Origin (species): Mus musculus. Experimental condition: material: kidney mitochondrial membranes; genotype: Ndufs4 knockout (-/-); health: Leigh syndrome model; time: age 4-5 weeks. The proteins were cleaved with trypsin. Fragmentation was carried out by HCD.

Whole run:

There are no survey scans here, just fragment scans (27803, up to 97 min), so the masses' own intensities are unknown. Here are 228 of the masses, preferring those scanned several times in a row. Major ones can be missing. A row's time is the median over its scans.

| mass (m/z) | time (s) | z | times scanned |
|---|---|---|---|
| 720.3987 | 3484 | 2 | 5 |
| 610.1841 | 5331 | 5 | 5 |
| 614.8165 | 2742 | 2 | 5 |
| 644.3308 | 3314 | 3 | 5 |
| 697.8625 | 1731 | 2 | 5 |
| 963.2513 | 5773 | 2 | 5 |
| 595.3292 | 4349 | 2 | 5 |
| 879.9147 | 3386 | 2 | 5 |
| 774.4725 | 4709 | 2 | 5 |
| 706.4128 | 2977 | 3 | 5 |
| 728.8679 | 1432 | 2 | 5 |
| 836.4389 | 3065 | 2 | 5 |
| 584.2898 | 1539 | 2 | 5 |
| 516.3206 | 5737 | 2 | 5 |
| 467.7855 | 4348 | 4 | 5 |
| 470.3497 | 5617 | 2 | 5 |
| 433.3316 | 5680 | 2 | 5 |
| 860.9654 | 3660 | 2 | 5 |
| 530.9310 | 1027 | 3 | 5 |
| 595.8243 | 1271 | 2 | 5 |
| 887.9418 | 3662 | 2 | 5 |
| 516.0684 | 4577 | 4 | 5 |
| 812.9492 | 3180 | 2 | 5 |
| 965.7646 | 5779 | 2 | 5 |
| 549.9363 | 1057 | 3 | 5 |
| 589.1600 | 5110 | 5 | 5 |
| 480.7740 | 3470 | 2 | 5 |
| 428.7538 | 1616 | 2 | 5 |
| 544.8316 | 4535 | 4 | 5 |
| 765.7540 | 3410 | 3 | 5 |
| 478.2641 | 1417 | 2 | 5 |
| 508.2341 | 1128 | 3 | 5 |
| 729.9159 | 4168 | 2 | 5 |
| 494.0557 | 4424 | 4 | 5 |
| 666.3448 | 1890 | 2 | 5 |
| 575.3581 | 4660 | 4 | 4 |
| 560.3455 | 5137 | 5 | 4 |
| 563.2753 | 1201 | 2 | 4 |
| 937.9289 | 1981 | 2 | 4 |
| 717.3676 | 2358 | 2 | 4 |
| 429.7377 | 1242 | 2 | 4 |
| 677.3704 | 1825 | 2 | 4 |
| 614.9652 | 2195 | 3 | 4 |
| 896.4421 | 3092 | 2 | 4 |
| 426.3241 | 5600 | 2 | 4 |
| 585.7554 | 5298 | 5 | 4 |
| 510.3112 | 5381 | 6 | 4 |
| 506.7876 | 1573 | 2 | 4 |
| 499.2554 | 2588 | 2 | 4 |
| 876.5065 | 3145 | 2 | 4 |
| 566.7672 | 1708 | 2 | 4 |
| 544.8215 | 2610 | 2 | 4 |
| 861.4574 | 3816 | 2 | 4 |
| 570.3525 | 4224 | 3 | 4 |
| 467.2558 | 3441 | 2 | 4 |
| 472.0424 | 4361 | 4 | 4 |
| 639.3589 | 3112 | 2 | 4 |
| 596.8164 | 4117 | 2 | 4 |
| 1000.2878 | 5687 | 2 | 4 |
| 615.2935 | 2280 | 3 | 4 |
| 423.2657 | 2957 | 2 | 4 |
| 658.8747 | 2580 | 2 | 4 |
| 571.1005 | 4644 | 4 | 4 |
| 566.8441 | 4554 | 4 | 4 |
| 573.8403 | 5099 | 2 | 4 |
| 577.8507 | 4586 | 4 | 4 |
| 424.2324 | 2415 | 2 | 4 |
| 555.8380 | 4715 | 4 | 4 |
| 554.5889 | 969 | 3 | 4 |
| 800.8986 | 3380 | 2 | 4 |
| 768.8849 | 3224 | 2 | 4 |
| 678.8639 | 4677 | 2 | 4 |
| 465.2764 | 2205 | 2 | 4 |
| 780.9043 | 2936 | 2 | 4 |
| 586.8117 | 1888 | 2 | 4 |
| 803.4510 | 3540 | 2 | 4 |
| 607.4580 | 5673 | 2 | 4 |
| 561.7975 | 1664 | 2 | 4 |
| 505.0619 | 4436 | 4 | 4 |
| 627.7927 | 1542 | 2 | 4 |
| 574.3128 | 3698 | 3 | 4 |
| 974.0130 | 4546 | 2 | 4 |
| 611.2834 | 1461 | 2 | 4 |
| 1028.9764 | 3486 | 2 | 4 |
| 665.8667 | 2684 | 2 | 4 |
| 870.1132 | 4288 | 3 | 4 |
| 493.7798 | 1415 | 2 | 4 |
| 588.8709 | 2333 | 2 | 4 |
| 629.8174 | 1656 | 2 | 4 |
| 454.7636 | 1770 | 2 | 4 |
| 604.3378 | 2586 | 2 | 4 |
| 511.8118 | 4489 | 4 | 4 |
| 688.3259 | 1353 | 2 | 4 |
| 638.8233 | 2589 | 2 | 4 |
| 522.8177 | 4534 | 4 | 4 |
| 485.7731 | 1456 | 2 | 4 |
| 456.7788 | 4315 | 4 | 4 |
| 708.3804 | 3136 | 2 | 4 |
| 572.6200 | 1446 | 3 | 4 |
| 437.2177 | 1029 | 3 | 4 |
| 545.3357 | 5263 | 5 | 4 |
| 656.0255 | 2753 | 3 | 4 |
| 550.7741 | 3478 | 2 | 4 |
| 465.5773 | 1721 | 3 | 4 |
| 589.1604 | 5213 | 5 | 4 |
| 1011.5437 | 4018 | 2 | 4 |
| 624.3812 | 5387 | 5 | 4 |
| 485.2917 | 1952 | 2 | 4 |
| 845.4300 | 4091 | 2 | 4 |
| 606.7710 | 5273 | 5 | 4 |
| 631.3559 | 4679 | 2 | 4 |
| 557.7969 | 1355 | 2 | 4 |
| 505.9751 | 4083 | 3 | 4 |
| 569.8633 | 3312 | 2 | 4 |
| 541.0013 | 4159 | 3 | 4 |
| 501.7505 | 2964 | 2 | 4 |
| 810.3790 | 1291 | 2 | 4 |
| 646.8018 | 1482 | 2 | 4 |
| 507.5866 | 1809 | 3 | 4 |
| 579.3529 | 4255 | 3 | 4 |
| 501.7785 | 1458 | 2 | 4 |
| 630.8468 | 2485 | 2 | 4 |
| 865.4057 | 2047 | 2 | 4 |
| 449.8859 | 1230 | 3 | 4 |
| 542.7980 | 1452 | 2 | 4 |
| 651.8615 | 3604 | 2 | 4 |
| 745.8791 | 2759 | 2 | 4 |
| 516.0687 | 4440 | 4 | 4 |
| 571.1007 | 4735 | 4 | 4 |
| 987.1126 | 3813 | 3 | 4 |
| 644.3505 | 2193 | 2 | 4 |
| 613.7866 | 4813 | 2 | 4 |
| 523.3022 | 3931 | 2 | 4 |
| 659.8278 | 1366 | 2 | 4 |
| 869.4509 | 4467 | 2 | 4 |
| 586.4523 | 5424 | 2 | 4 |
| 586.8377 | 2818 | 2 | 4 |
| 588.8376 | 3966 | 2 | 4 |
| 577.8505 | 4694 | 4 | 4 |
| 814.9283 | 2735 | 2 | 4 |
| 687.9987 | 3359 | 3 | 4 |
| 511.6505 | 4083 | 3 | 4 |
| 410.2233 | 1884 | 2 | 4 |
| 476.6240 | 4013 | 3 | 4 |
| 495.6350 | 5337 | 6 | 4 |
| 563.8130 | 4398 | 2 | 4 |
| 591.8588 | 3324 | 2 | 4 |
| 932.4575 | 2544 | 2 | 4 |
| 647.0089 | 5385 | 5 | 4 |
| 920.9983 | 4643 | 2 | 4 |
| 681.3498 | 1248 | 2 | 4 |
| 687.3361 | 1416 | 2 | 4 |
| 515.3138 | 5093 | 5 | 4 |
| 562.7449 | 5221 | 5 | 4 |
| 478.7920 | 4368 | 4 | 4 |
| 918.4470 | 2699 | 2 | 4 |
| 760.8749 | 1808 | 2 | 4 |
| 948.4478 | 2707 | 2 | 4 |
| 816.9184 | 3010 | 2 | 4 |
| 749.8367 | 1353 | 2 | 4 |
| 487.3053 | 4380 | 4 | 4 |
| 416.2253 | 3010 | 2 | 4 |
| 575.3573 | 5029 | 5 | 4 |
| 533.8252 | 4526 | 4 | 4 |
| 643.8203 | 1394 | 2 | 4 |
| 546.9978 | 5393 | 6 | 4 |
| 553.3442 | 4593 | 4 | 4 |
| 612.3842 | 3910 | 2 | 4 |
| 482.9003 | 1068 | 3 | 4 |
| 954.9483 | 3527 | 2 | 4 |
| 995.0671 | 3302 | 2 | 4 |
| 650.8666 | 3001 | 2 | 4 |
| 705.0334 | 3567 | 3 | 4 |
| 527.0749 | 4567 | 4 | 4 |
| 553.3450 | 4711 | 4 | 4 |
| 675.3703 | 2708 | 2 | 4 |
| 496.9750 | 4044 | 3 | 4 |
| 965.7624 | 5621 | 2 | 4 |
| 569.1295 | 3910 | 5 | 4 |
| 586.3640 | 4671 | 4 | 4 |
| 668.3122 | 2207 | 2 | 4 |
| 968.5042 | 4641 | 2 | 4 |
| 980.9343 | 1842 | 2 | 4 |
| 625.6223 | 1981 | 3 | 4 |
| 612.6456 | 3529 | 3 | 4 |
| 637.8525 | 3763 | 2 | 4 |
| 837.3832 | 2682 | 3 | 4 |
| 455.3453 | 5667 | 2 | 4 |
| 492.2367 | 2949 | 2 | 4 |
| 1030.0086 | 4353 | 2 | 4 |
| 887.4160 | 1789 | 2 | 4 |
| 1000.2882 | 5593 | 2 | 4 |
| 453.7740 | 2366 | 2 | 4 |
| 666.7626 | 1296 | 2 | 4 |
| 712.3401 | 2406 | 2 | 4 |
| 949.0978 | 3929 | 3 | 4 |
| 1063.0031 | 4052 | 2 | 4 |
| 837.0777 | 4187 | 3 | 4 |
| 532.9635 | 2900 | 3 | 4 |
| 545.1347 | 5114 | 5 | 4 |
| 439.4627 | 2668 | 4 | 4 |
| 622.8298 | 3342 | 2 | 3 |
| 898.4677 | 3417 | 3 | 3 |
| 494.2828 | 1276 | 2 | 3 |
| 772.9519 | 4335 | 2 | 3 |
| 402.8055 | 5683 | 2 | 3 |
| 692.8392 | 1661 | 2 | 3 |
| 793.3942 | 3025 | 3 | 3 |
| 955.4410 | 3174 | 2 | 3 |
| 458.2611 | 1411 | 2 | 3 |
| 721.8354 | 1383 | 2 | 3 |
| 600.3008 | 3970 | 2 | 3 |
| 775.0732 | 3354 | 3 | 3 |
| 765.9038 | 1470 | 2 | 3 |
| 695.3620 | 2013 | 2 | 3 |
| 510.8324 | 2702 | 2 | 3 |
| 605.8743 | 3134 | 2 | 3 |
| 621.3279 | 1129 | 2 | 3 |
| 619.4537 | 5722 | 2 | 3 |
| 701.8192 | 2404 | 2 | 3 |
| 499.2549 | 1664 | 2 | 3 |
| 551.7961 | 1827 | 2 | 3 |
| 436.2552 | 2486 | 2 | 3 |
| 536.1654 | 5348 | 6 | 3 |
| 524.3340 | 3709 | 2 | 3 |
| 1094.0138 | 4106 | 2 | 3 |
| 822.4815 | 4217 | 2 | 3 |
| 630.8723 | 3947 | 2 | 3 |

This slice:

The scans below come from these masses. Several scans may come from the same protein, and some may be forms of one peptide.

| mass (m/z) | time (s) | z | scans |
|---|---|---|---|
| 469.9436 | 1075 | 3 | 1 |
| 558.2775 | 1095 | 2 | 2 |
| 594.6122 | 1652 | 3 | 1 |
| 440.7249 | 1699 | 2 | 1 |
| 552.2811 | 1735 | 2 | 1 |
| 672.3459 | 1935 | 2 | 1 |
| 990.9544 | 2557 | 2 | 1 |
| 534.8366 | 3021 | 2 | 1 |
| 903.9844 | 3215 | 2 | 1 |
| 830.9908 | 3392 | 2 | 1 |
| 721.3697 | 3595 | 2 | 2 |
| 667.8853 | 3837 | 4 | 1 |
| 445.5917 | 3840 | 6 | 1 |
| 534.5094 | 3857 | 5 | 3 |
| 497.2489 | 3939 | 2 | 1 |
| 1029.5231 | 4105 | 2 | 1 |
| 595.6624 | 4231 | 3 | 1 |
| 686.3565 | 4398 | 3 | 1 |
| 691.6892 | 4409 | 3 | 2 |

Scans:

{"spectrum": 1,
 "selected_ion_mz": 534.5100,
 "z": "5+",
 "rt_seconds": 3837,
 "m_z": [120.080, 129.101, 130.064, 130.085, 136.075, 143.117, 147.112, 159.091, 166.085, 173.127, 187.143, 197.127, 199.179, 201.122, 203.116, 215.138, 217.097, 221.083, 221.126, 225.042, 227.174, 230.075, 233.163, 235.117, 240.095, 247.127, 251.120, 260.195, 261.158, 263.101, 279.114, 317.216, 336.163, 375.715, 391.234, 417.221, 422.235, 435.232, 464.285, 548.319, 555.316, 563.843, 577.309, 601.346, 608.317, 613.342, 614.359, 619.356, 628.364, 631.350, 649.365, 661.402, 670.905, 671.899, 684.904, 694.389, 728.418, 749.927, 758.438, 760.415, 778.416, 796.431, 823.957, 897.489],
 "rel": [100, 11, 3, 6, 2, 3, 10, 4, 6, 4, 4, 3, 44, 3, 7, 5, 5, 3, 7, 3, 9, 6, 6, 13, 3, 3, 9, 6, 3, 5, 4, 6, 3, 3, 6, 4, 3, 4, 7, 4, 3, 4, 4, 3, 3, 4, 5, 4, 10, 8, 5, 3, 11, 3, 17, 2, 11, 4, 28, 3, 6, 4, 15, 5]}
First choice: LIPHTVLTFMFLEQLRKHFGIK
Confidence in the match: near certain, 99%
Peak assignments:
120.080 immonium F
129.101 y1-H2O
130.085 y1-NH3
147.112 y1
187.143 internal-LT-CO
197.127 internal-LT-H2O
199.179 a2
201.122 y5^3
215.138 internal-LT
227.174 b2
233.163 internal-FL-CO
235.117 internal-PH
251.120 internal-FM-CO
260.195 y2
261.158 internal-FL
279.114 internal-FM
317.216 y3
336.163 internal-PHT
435.232 internal-PHTV
464.285 y4
548.319 internal-PHTVL
563.843 y9^2
601.346 y5
619.356 y10-H2O^2
628.364 y10^2
649.365 internal-PHTVLT
661.402 b6
684.904 y11^2
749.927 y12-NH3^2
758.438 y12^2
823.957 y13^2
897.489 y14^2

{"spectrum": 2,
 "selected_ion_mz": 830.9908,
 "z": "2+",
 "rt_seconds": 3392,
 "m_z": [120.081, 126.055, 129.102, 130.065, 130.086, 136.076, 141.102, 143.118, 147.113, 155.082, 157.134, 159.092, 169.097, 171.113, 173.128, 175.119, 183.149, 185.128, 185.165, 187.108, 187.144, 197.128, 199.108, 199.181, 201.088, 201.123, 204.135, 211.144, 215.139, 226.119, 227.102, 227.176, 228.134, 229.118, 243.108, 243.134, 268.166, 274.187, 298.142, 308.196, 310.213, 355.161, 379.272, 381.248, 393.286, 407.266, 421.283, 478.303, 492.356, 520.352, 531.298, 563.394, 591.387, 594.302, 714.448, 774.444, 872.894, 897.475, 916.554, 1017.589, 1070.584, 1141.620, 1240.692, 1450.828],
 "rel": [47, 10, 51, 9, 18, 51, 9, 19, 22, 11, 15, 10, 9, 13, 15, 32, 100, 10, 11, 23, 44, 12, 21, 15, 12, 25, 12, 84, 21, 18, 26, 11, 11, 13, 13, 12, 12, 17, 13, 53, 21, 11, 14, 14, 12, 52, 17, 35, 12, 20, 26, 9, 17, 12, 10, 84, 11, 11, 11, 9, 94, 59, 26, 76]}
First choice: LPPLVAPSLLEQEVR
Confidence in the match: very likely, 90%
Peak assignments:
141.102 internal-AP-CO
143.118 internal-VA-CO
169.097 internal-AP
171.113 internal-VA
173.128 internal-SL-CO
175.119 y1
183.149 a2
199.181 internal-LL-CO
201.123 internal-SL
211.144 b2
215.139 internal-LE-CO
227.176 internal-LL
229.118 internal-EV
243.134 internal-LE
268.166 internal-VAP
274.187 y2
308.196 b3
310.213 internal-PLV
381.248 internal-PLVA
393.286 a4
407.266 internal-PPLV
421.283 b4
478.303 internal-PPLVA
492.356 a5
520.352 b5
563.394 a6
591.387 b6
774.444 y14^2
1070.584 y9
1141.620 y10
1240.692 y11
1450.828 y13

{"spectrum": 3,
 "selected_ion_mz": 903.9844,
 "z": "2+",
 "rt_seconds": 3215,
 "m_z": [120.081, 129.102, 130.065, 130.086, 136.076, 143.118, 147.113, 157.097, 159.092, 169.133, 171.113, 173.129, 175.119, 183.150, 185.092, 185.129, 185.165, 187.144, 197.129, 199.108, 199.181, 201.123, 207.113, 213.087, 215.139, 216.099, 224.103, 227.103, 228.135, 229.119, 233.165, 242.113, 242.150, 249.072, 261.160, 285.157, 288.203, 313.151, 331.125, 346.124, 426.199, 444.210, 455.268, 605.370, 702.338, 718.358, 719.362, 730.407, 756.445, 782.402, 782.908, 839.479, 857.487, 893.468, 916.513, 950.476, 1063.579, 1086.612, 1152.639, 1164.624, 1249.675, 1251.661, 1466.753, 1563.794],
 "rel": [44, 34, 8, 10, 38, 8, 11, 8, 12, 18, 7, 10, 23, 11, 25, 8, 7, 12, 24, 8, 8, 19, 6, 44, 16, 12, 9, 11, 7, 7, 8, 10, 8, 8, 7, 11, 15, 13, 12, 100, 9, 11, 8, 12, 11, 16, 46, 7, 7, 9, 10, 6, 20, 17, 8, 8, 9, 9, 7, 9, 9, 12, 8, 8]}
First choice: KAGWTIVTPPTPVIPDD
Confidence in the match: likely, 80%
Peak assignments:
159.092 immonium W
249.072 y2
346.124 y3
756.445 b7
839.479 b8-H2O
857.487 b8
950.476 y9
1152.639 b11

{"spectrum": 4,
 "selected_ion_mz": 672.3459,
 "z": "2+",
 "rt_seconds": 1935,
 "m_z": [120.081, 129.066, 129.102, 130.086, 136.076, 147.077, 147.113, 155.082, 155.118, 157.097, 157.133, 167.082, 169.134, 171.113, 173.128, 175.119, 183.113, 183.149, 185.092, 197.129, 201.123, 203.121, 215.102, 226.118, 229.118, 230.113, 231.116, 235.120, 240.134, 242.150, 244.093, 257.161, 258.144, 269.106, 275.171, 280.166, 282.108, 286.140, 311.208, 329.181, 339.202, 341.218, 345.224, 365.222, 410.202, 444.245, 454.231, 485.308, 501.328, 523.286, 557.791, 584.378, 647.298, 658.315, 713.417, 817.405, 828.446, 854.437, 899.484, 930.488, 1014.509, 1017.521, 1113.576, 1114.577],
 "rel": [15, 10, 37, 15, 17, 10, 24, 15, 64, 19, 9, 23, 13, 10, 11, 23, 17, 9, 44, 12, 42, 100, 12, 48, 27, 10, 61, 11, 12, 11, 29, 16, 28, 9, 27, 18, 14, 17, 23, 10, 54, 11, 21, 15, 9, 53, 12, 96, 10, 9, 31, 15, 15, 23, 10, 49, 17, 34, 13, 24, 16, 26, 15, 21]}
First choice: VMVDAN[Deamidated]EVPIQK
Confidence in the match: near certain, 99%
Peak assignments:
129.102 y1-H2O
130.086 y1-NH3
147.113 y1
203.121 a2
231.116 b2
257.161 y2-H2O
258.144 y2-NH3
275.171 y2
286.140 internal-VDA
339.202 internal-PIQ
485.308 y4
584.378 y5
713.417 y6
828.446 y7
899.484 y8
1014.509 y9
1113.576 y10

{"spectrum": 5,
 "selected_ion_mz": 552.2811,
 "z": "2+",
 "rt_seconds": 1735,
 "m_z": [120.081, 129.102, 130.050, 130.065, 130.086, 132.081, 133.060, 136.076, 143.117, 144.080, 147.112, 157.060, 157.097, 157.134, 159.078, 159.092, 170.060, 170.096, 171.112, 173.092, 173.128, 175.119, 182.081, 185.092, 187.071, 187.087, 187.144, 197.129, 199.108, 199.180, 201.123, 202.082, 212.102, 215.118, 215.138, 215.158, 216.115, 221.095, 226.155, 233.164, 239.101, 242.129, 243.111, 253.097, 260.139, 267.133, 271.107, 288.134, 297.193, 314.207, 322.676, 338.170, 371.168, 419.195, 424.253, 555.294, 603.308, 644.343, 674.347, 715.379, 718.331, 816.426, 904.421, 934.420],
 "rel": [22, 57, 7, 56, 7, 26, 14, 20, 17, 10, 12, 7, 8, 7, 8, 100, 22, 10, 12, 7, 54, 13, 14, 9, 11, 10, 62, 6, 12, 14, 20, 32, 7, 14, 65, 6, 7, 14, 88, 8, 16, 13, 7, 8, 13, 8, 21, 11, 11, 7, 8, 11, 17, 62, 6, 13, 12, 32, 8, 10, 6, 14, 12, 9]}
First choice: WTTAPKPTMA
Confidence in the match: near certain, 99%
Peak assignments:
159.092 immonium W
221.095 y2
260.139 a2
288.134 b2
297.193 internal-APK
322.676 y6^2
371.168 b3-H2O
419.195 y4
424.253 internal-PKPT
555.294 internal-PKPTM
644.343 y6
715.379 y7
816.426 y8

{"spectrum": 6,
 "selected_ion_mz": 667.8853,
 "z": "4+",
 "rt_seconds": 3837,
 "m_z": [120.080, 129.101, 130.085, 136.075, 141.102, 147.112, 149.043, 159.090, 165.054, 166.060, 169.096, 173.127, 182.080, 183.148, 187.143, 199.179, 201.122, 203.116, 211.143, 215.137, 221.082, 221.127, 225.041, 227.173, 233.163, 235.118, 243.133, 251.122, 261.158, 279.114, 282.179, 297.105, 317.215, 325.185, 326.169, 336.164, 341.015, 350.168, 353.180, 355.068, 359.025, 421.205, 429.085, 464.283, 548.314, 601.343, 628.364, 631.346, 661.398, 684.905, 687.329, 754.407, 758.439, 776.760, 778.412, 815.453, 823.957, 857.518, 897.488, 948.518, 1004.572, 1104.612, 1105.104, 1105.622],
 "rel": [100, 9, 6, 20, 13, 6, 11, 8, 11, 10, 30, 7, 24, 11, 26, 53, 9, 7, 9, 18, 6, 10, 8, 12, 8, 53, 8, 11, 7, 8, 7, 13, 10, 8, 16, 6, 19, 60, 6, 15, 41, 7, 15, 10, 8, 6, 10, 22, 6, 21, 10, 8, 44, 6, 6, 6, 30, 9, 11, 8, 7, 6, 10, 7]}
The same neutral mass as scan 1, in a different charge state and at about the same time. The peaks in common include scan 1's y3, y4, y5, y10^2, y11^2, y12^2, y13^2 and y14^2.
First choice: LIPHTVLTFMFLEQLRKHFGIK
Confidence in the match: near certain, 99%
Peak assignments:
120.080 immonium F
129.101 y1-H2O
130.085 y1-NH3
147.112 y1
199.179 a2
227.173 b2
317.215 y3
336.164 internal-PHT
464.283 y4
548.314 internal-PHTVL
601.343 y5
628.364 y10^2
661.398 b6
684.905 y11^2
758.439 y12^2
815.453 y13-NH3^2
823.957 y13^2
857.518 b8-H2O
897.488 y14^2
1104.612 y18^2
1105.104 y18^2 M+1

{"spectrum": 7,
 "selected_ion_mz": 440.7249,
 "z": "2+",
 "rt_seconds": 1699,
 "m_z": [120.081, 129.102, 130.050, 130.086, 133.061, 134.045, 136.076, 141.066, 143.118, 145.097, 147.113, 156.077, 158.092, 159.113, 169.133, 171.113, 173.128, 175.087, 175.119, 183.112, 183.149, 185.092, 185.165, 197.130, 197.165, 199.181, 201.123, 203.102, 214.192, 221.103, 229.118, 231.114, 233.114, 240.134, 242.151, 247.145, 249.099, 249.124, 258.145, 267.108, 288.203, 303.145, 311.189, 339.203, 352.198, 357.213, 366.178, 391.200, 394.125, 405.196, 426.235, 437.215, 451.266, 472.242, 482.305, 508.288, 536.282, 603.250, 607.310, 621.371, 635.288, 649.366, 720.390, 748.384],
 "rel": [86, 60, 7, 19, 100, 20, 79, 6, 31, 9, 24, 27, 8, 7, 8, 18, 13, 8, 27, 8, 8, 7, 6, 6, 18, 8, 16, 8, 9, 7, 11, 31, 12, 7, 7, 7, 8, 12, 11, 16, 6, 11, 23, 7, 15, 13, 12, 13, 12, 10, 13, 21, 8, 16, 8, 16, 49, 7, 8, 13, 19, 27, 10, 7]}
First choice: KLDDYLN
Confidence in the match: very likely, 85%
Peak assignments:
133.061 y1
136.076 immonium Y
214.192 a2
229.118 y2-NH3
339.203 b3-H2O
357.213 b3
366.178 b6-NH3^2
391.200 y3-H2O
394.125 internal-DDY
472.242 b4
720.390 a6
748.384 b6

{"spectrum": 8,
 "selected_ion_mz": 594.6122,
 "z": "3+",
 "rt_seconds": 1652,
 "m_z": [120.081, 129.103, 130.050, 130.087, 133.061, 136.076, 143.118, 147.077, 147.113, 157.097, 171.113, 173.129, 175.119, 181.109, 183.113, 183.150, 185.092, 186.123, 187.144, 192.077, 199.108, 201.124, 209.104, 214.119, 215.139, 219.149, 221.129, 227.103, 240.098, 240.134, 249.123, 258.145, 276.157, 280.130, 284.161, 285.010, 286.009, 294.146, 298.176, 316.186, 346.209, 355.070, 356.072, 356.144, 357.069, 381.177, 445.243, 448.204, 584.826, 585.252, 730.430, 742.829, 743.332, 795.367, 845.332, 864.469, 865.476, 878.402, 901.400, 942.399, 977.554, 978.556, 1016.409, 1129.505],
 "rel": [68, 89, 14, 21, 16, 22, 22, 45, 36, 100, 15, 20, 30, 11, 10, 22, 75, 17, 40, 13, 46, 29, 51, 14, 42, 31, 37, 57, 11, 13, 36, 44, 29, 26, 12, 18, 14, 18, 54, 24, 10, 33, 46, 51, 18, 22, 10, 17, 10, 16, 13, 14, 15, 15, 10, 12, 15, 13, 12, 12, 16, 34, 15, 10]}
First choice: SPLPEEIDTNTHGDEK
Confidence in the match: near certain, 99%
Peak assignments:
129.103 y1-H2O
130.087 y1-NH3
147.113 y1
157.097 a2
185.092 b2
258.145 y2-H2O
276.157 y2
298.176 b3
356.144 internal-PEE
448.204 y4
742.829 y13^2
743.332 y13^2 M+1
901.400 y8
1129.505 y10

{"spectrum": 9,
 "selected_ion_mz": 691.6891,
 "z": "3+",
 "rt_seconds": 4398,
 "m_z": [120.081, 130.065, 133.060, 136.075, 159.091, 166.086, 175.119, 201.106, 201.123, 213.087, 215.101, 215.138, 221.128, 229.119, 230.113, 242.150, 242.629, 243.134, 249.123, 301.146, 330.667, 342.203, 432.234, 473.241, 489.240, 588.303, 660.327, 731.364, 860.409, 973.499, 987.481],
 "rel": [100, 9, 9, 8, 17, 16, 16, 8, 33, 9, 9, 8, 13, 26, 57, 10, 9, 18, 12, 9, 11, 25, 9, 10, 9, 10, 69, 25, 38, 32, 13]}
First choice: DILM[Oxidation]VVGNEIIEAPMAWR
Confidence in the match: near certain, 99%
Peak assignments:
159.091 immonium W
175.119 y1
201.123 a2
215.138 internal-EI-CO
229.119 b2
243.134 internal-EI
330.667 y5^2
342.203 b3
432.234 y3
489.240 b4
588.303 b5
660.327 y5
731.364 y6
860.409 y7
973.499 y8
987.481 b9

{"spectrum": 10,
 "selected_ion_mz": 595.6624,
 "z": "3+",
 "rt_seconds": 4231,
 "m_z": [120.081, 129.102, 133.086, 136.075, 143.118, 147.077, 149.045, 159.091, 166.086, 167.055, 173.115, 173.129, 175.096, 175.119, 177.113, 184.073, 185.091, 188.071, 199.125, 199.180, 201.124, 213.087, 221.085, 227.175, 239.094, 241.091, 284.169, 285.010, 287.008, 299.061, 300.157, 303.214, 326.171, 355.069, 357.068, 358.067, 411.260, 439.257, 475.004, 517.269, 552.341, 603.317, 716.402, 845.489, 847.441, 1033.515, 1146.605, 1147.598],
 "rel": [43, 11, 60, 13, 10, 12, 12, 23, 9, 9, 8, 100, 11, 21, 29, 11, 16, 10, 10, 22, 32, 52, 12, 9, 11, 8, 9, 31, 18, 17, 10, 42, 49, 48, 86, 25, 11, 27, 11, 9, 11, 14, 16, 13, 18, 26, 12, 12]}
First choice: SLPDIIIWMLQGDKR
Confidence in the match: near certain, 99%
Peak assignments:
159.091 immonium W
173.129 a2
175.119 y1
201.124 b2
303.214 y2
326.171 internal-LPD
439.257 internal-LPDI
517.269 y8^2
552.341 internal-PDIII
603.317 y5
716.402 y6
847.441 y7
1033.515 y8
1146.605 y9

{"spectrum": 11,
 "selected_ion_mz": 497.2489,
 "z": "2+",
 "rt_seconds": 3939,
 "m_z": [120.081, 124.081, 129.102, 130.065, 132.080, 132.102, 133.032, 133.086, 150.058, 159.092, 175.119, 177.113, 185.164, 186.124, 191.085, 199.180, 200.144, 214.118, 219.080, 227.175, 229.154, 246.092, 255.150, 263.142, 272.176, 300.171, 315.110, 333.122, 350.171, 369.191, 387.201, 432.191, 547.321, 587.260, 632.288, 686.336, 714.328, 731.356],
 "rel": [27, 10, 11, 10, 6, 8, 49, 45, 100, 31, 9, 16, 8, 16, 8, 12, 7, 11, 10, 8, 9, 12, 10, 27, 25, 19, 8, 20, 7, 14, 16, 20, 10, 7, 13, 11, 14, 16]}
First choice: WLSMNVLM
Confidence in the match: near certain, 98%
Peak assignments:
150.058 y1
159.092 immonium W
186.124 internal-NV-CO
191.085 internal-SM-CO
214.118 internal-NV
219.080 internal-SM
246.092 internal-MN
263.142 y2
272.176 a2
300.171 b2
315.110 internal-SMN-H2O
333.122 internal-SMN
369.191 b3-H2O
387.201 b3
432.191 internal-SMNV
632.288 b5
714.328 b6-NH3
731.356 b6

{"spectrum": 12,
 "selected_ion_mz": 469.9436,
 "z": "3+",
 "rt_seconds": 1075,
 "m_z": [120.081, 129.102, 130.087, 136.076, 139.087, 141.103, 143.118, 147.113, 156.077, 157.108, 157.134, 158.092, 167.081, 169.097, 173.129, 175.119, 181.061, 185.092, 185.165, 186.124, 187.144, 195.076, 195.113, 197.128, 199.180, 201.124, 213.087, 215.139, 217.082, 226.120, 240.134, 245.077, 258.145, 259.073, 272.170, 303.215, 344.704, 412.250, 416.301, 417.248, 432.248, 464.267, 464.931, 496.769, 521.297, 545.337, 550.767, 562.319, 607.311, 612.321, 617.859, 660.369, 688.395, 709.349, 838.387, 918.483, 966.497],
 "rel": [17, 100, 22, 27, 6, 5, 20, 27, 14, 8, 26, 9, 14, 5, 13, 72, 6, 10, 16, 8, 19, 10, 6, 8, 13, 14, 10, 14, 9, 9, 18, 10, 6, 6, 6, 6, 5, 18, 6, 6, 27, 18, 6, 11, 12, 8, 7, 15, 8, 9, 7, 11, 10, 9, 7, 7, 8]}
First choice: RRPQPLDELKR
Confidence in the match: near certain, 99%
Peak assignments:
157.108 b2^2
158.092 y1-NH3
175.119 y1
303.215 y2
416.301 y3
432.248 b7^2
464.267 p-NH3^3
496.769 b8^2
521.297 b4-NH3
545.337 y4
660.369 y5

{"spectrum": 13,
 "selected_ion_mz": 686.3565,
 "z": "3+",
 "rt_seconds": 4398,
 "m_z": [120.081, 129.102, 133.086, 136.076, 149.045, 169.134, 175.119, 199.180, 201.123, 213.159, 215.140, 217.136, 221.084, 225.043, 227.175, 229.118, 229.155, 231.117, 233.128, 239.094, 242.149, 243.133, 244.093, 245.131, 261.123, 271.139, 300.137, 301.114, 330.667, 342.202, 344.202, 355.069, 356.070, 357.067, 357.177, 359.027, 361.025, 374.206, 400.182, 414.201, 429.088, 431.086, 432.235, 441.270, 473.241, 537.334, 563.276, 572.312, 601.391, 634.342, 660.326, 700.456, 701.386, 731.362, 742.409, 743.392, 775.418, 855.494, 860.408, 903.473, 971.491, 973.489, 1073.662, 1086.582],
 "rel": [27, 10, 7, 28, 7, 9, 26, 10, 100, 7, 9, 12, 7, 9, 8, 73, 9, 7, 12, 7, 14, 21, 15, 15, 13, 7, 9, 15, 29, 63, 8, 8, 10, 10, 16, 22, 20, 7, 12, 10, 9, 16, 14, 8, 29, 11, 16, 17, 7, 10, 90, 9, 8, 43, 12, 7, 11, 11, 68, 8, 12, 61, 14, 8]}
Relative to scan 9, the neutral mass is about 16.00 Da lighter. Shared peaks include scan 9's b3, y1, y3, y5, y5^2, y6, y7 and y8. Shifted by that mass: that scan's b4 to 473.241, b5 to 572.312, b9 to 971.491.
First choice: DILMVVGNEIIEAPMAWR
Confidence in the match: near certain, 99%
Peak assignments:
175.119 y1
199.180 internal-IL-CO
201.123 a2
215.140 internal-EI-CO
217.136 internal-LM-CO
227.175 internal-IL
229.118 b2
231.117 internal-MV
243.133 internal-EI
244.093 internal-NE
245.131 internal-LM
271.139 internal-VGN
300.137 internal-APM
301.114 internal-GNE
330.667 y5^2
342.202 b3
344.202 internal-LMV
357.177 internal-NEI
400.182 internal-VGNE
414.201 internal-GNEI
432.235 y3
473.241 b4
563.276 y4
572.312 b5
660.326 y5
731.362 y6
743.392 y13^2
860.408 y7
971.491 b9
973.489 y8
1086.582 y9

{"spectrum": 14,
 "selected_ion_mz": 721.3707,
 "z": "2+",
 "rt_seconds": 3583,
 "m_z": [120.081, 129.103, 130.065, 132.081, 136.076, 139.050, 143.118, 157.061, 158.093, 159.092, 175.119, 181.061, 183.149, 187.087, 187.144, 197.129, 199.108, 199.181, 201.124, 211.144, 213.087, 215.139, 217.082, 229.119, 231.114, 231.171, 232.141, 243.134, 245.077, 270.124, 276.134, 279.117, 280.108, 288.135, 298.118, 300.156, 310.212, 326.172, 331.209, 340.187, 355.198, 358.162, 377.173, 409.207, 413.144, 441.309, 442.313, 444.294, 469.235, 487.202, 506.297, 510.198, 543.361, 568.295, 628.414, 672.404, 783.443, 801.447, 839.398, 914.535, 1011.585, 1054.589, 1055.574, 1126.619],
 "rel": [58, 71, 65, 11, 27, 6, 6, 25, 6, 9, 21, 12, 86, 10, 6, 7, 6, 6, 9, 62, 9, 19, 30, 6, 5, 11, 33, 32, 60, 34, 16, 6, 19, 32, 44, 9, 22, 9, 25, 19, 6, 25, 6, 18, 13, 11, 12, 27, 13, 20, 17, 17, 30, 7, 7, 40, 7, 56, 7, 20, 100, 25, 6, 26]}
First choice: EWDPLEEVIVGR
Confidence in the match: near certain, 99%
Peak assignments:
158.093 y1-NH3
159.092 immonium W
175.119 y1
232.141 y2
288.135 a2
298.118 b2-H2O
326.172 internal-DPL
331.209 y3
340.187 internal-PLE
358.162 internal-EEV
413.144 b3-H2O
444.294 y4
506.297 y9^2
510.198 b4-H2O
543.361 y5
568.295 internal-PLEEV
672.404 y6
783.443 y7-H2O
801.447 y7
914.535 y8
1011.585 y9
1126.619 y10

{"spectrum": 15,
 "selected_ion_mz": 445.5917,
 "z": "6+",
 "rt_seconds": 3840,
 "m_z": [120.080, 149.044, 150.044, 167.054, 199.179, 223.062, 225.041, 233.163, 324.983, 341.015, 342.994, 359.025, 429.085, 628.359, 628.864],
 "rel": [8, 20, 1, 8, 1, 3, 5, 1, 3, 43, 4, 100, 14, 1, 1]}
First choice: LIPHTVLTFMFLEQLRKHFGIK
Confidence in the match: toss-up, 60%
Peak assignments:
120.080 immonium F
199.179 a2
628.359 y10^2
628.864 y10^2 M+1

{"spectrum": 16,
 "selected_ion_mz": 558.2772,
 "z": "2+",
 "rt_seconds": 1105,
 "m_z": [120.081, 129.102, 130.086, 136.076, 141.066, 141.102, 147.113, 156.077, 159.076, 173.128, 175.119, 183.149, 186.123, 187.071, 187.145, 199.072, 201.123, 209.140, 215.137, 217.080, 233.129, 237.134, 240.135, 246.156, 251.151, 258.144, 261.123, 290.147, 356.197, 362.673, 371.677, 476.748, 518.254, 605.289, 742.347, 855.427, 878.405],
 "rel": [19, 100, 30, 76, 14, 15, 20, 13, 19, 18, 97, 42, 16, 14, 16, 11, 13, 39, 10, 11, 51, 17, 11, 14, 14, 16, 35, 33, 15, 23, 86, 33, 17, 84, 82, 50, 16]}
First choice: YPIHSVEDR
Confidence in the match: near certain, 99%
Peak assignments:
136.076 immonium Y
175.119 y1
233.129 a2
251.151 internal-IH
261.123 b2
290.147 y2
356.197 b3-H2O
362.673 y6-H2O^2
371.677 y6^2
476.748 y8^2
518.254 y4
605.289 y5
742.347 y6
855.427 y7

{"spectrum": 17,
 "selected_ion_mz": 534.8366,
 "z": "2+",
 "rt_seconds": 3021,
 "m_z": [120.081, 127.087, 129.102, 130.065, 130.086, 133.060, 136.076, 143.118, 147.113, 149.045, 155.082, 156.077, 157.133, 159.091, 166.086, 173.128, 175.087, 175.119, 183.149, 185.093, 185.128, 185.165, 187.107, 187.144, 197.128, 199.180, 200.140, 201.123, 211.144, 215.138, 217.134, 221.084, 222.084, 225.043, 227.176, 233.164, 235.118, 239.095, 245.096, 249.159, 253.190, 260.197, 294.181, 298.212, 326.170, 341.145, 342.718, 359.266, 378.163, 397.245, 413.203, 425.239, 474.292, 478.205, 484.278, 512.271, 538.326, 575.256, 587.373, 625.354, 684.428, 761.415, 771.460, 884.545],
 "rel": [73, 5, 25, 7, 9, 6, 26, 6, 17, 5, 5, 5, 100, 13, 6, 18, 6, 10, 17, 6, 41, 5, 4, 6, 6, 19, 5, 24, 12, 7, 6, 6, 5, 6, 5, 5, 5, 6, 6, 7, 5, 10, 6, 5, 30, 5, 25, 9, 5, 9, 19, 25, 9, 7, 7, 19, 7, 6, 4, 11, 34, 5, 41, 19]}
First choice: ALISPLDVIK
Confidence in the match: near certain, 99%
Peak assignments:
129.102 y1-H2O
130.086 y1-NH3
147.113 y1
157.133 a2
185.128 b2
260.197 y2
298.212 b3
326.170 internal-PLD
342.718 y6^2
359.266 y3
413.203 internal-SPLD
425.239 internal-PLDV
474.292 y4
538.326 internal-PLDVI
587.373 y5
684.428 y6
771.460 y7
884.545 y8

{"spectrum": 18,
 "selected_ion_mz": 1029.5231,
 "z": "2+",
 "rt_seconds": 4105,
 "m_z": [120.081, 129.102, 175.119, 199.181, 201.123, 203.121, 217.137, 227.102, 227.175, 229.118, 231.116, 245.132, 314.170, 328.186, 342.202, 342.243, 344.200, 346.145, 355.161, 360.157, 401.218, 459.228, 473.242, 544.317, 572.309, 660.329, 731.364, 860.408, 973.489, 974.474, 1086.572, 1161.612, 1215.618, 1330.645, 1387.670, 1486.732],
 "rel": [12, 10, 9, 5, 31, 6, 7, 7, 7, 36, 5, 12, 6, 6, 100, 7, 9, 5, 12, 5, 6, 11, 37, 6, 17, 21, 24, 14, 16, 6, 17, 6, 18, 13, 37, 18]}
Relative to scan 13, the neutral mass is about 0.98 Da heavier. Shared peaks include that scan's b4, b5, y1, y5, y6, y7, y8 and y9.
First choice: DILMVVGN[Deamidated]EIIEAPMAWR
Confidence in the match: near certain, 99%
Peak assignments:
175.119 y1
199.181 internal-IL-CO
201.123 a2
203.121 internal-MV-CO
217.137 internal-LM-CO
227.175 internal-IL
229.118 b2
231.116 internal-MV
245.132 internal-LM
314.170 internal-IEA
342.202 b3
344.200 internal-LMV
473.242 b4
544.317 a5
572.309 b5
660.329 y5
731.364 y6
860.408 y7
973.489 y8
1086.572 y9
1215.618 y10
1330.645 y11
1387.670 y12
1486.732 y13

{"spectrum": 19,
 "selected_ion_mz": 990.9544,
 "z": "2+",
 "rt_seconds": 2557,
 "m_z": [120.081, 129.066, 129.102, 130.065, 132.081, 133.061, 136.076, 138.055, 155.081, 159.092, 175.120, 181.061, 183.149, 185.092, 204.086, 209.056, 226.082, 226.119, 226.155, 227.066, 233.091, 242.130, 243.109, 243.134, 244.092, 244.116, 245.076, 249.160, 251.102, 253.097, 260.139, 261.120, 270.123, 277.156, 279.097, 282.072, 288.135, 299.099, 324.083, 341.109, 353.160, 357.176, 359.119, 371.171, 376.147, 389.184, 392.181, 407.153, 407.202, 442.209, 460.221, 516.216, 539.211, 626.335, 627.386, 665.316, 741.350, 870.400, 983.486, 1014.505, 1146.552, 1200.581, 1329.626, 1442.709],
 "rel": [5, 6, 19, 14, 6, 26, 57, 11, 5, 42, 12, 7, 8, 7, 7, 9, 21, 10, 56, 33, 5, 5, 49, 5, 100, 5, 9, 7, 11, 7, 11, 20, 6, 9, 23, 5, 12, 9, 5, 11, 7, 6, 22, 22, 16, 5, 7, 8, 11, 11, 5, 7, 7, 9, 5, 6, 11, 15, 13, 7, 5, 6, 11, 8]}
First choice: WTTAPKPTMADELYDQN
Confidence in the match: near certain, 99%
Peak assignments:
133.061 y1
136.076 immonium Y
159.092 immonium W
226.155 internal-PK
227.066 internal-DE-H2O
243.109 y2-H2O
243.134 internal-EL
244.092 y2-NH3
245.076 internal-DE
249.160 internal-LY-CO
251.102 internal-YD-CO
260.139 a2
261.120 y2
270.123 b2-H2O
277.156 internal-LY
279.097 internal-YD
288.135 b2
359.119 y3-NH3
371.171 b3-H2O
376.147 y3
389.184 b3
392.181 internal-LYD
442.209 b4-H2O
460.221 b4
516.216 internal-PTMAD
539.211 y4
626.335 internal-PKPTMA
665.316 b12^2
1014.505 b9
1200.581 b11
1329.626 b12
1442.709 b13

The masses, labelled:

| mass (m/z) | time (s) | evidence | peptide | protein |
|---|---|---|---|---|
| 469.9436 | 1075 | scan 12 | RRPQPLDELKR | Misp3 |
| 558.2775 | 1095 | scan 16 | YPIHSVEDR | Gatm |
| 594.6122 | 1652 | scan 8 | SPLPEEIDTNTHGDEK | Clic5 |
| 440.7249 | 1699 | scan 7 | KLDDYLN | Clic5 |
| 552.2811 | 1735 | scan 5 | WTTAPKPTMA | Gatm |
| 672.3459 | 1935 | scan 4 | VMVDAN[Deamidated]EVPIQK | Gatm |
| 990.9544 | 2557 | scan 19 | WTTAPKPTMADELYDQN | Gatm |
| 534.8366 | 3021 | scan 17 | ALISPLDVIK | Slc25a19 |
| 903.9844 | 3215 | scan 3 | KAGWTIVTPPTPVIPDD (uncertain) | Gatm, if the peptide is right |
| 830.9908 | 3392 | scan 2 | LPPLVAPSLLEQEVR | Misp3 |
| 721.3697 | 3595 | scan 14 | EWDPLEEVIVGR | Gatm |
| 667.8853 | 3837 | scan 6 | LIPHTVLTFMFLEQLRKHFGIK | Slc25a10 |
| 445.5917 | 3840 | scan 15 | LIPHTVLTFMFLEQLRKHFGIK (uncertain) | Slc25a10, if the peptide is right |
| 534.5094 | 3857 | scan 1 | LIPHTVLTFMFLEQLRKHFGIK | Slc25a10 |
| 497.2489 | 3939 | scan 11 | WLSMNVLM | Gatm |
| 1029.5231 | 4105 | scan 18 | DILMVVGN[Deamidated]EIIEAPMAWR | Gatm |
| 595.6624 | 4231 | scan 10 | SLPDIIIWMLQGDKR | Dysf |
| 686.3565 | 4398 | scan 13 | DILMVVGNEIIEAPMAWR | Gatm |
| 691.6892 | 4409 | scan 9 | DILM[Oxidation]VVGNEIIEAPMAWR | Gatm |

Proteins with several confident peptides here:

- Scans 2 and 12: 2 peptides of MISP family member 3 (Misp3, A0A087WQ89). These scans cover residues 91-101 and 137-151 of its 206 residues.
- Scans 4, 5, 9, 11, 13, 14, 16, 18 and 19: 7 peptides of Glycine amidinotransferase, mitochondrial (Gatm, Q9D964). These scans cover residues 71-82, 170-187, 210-235, 357-364 and 370-381 of its 423 residues. Scan 3 may belong here too.
- Scans 7 and 8: 2 peptides of Chloride intracellular channel protein (Clic5, A0A668KLB7). These scans cover residues 381-403 of its 485 residues.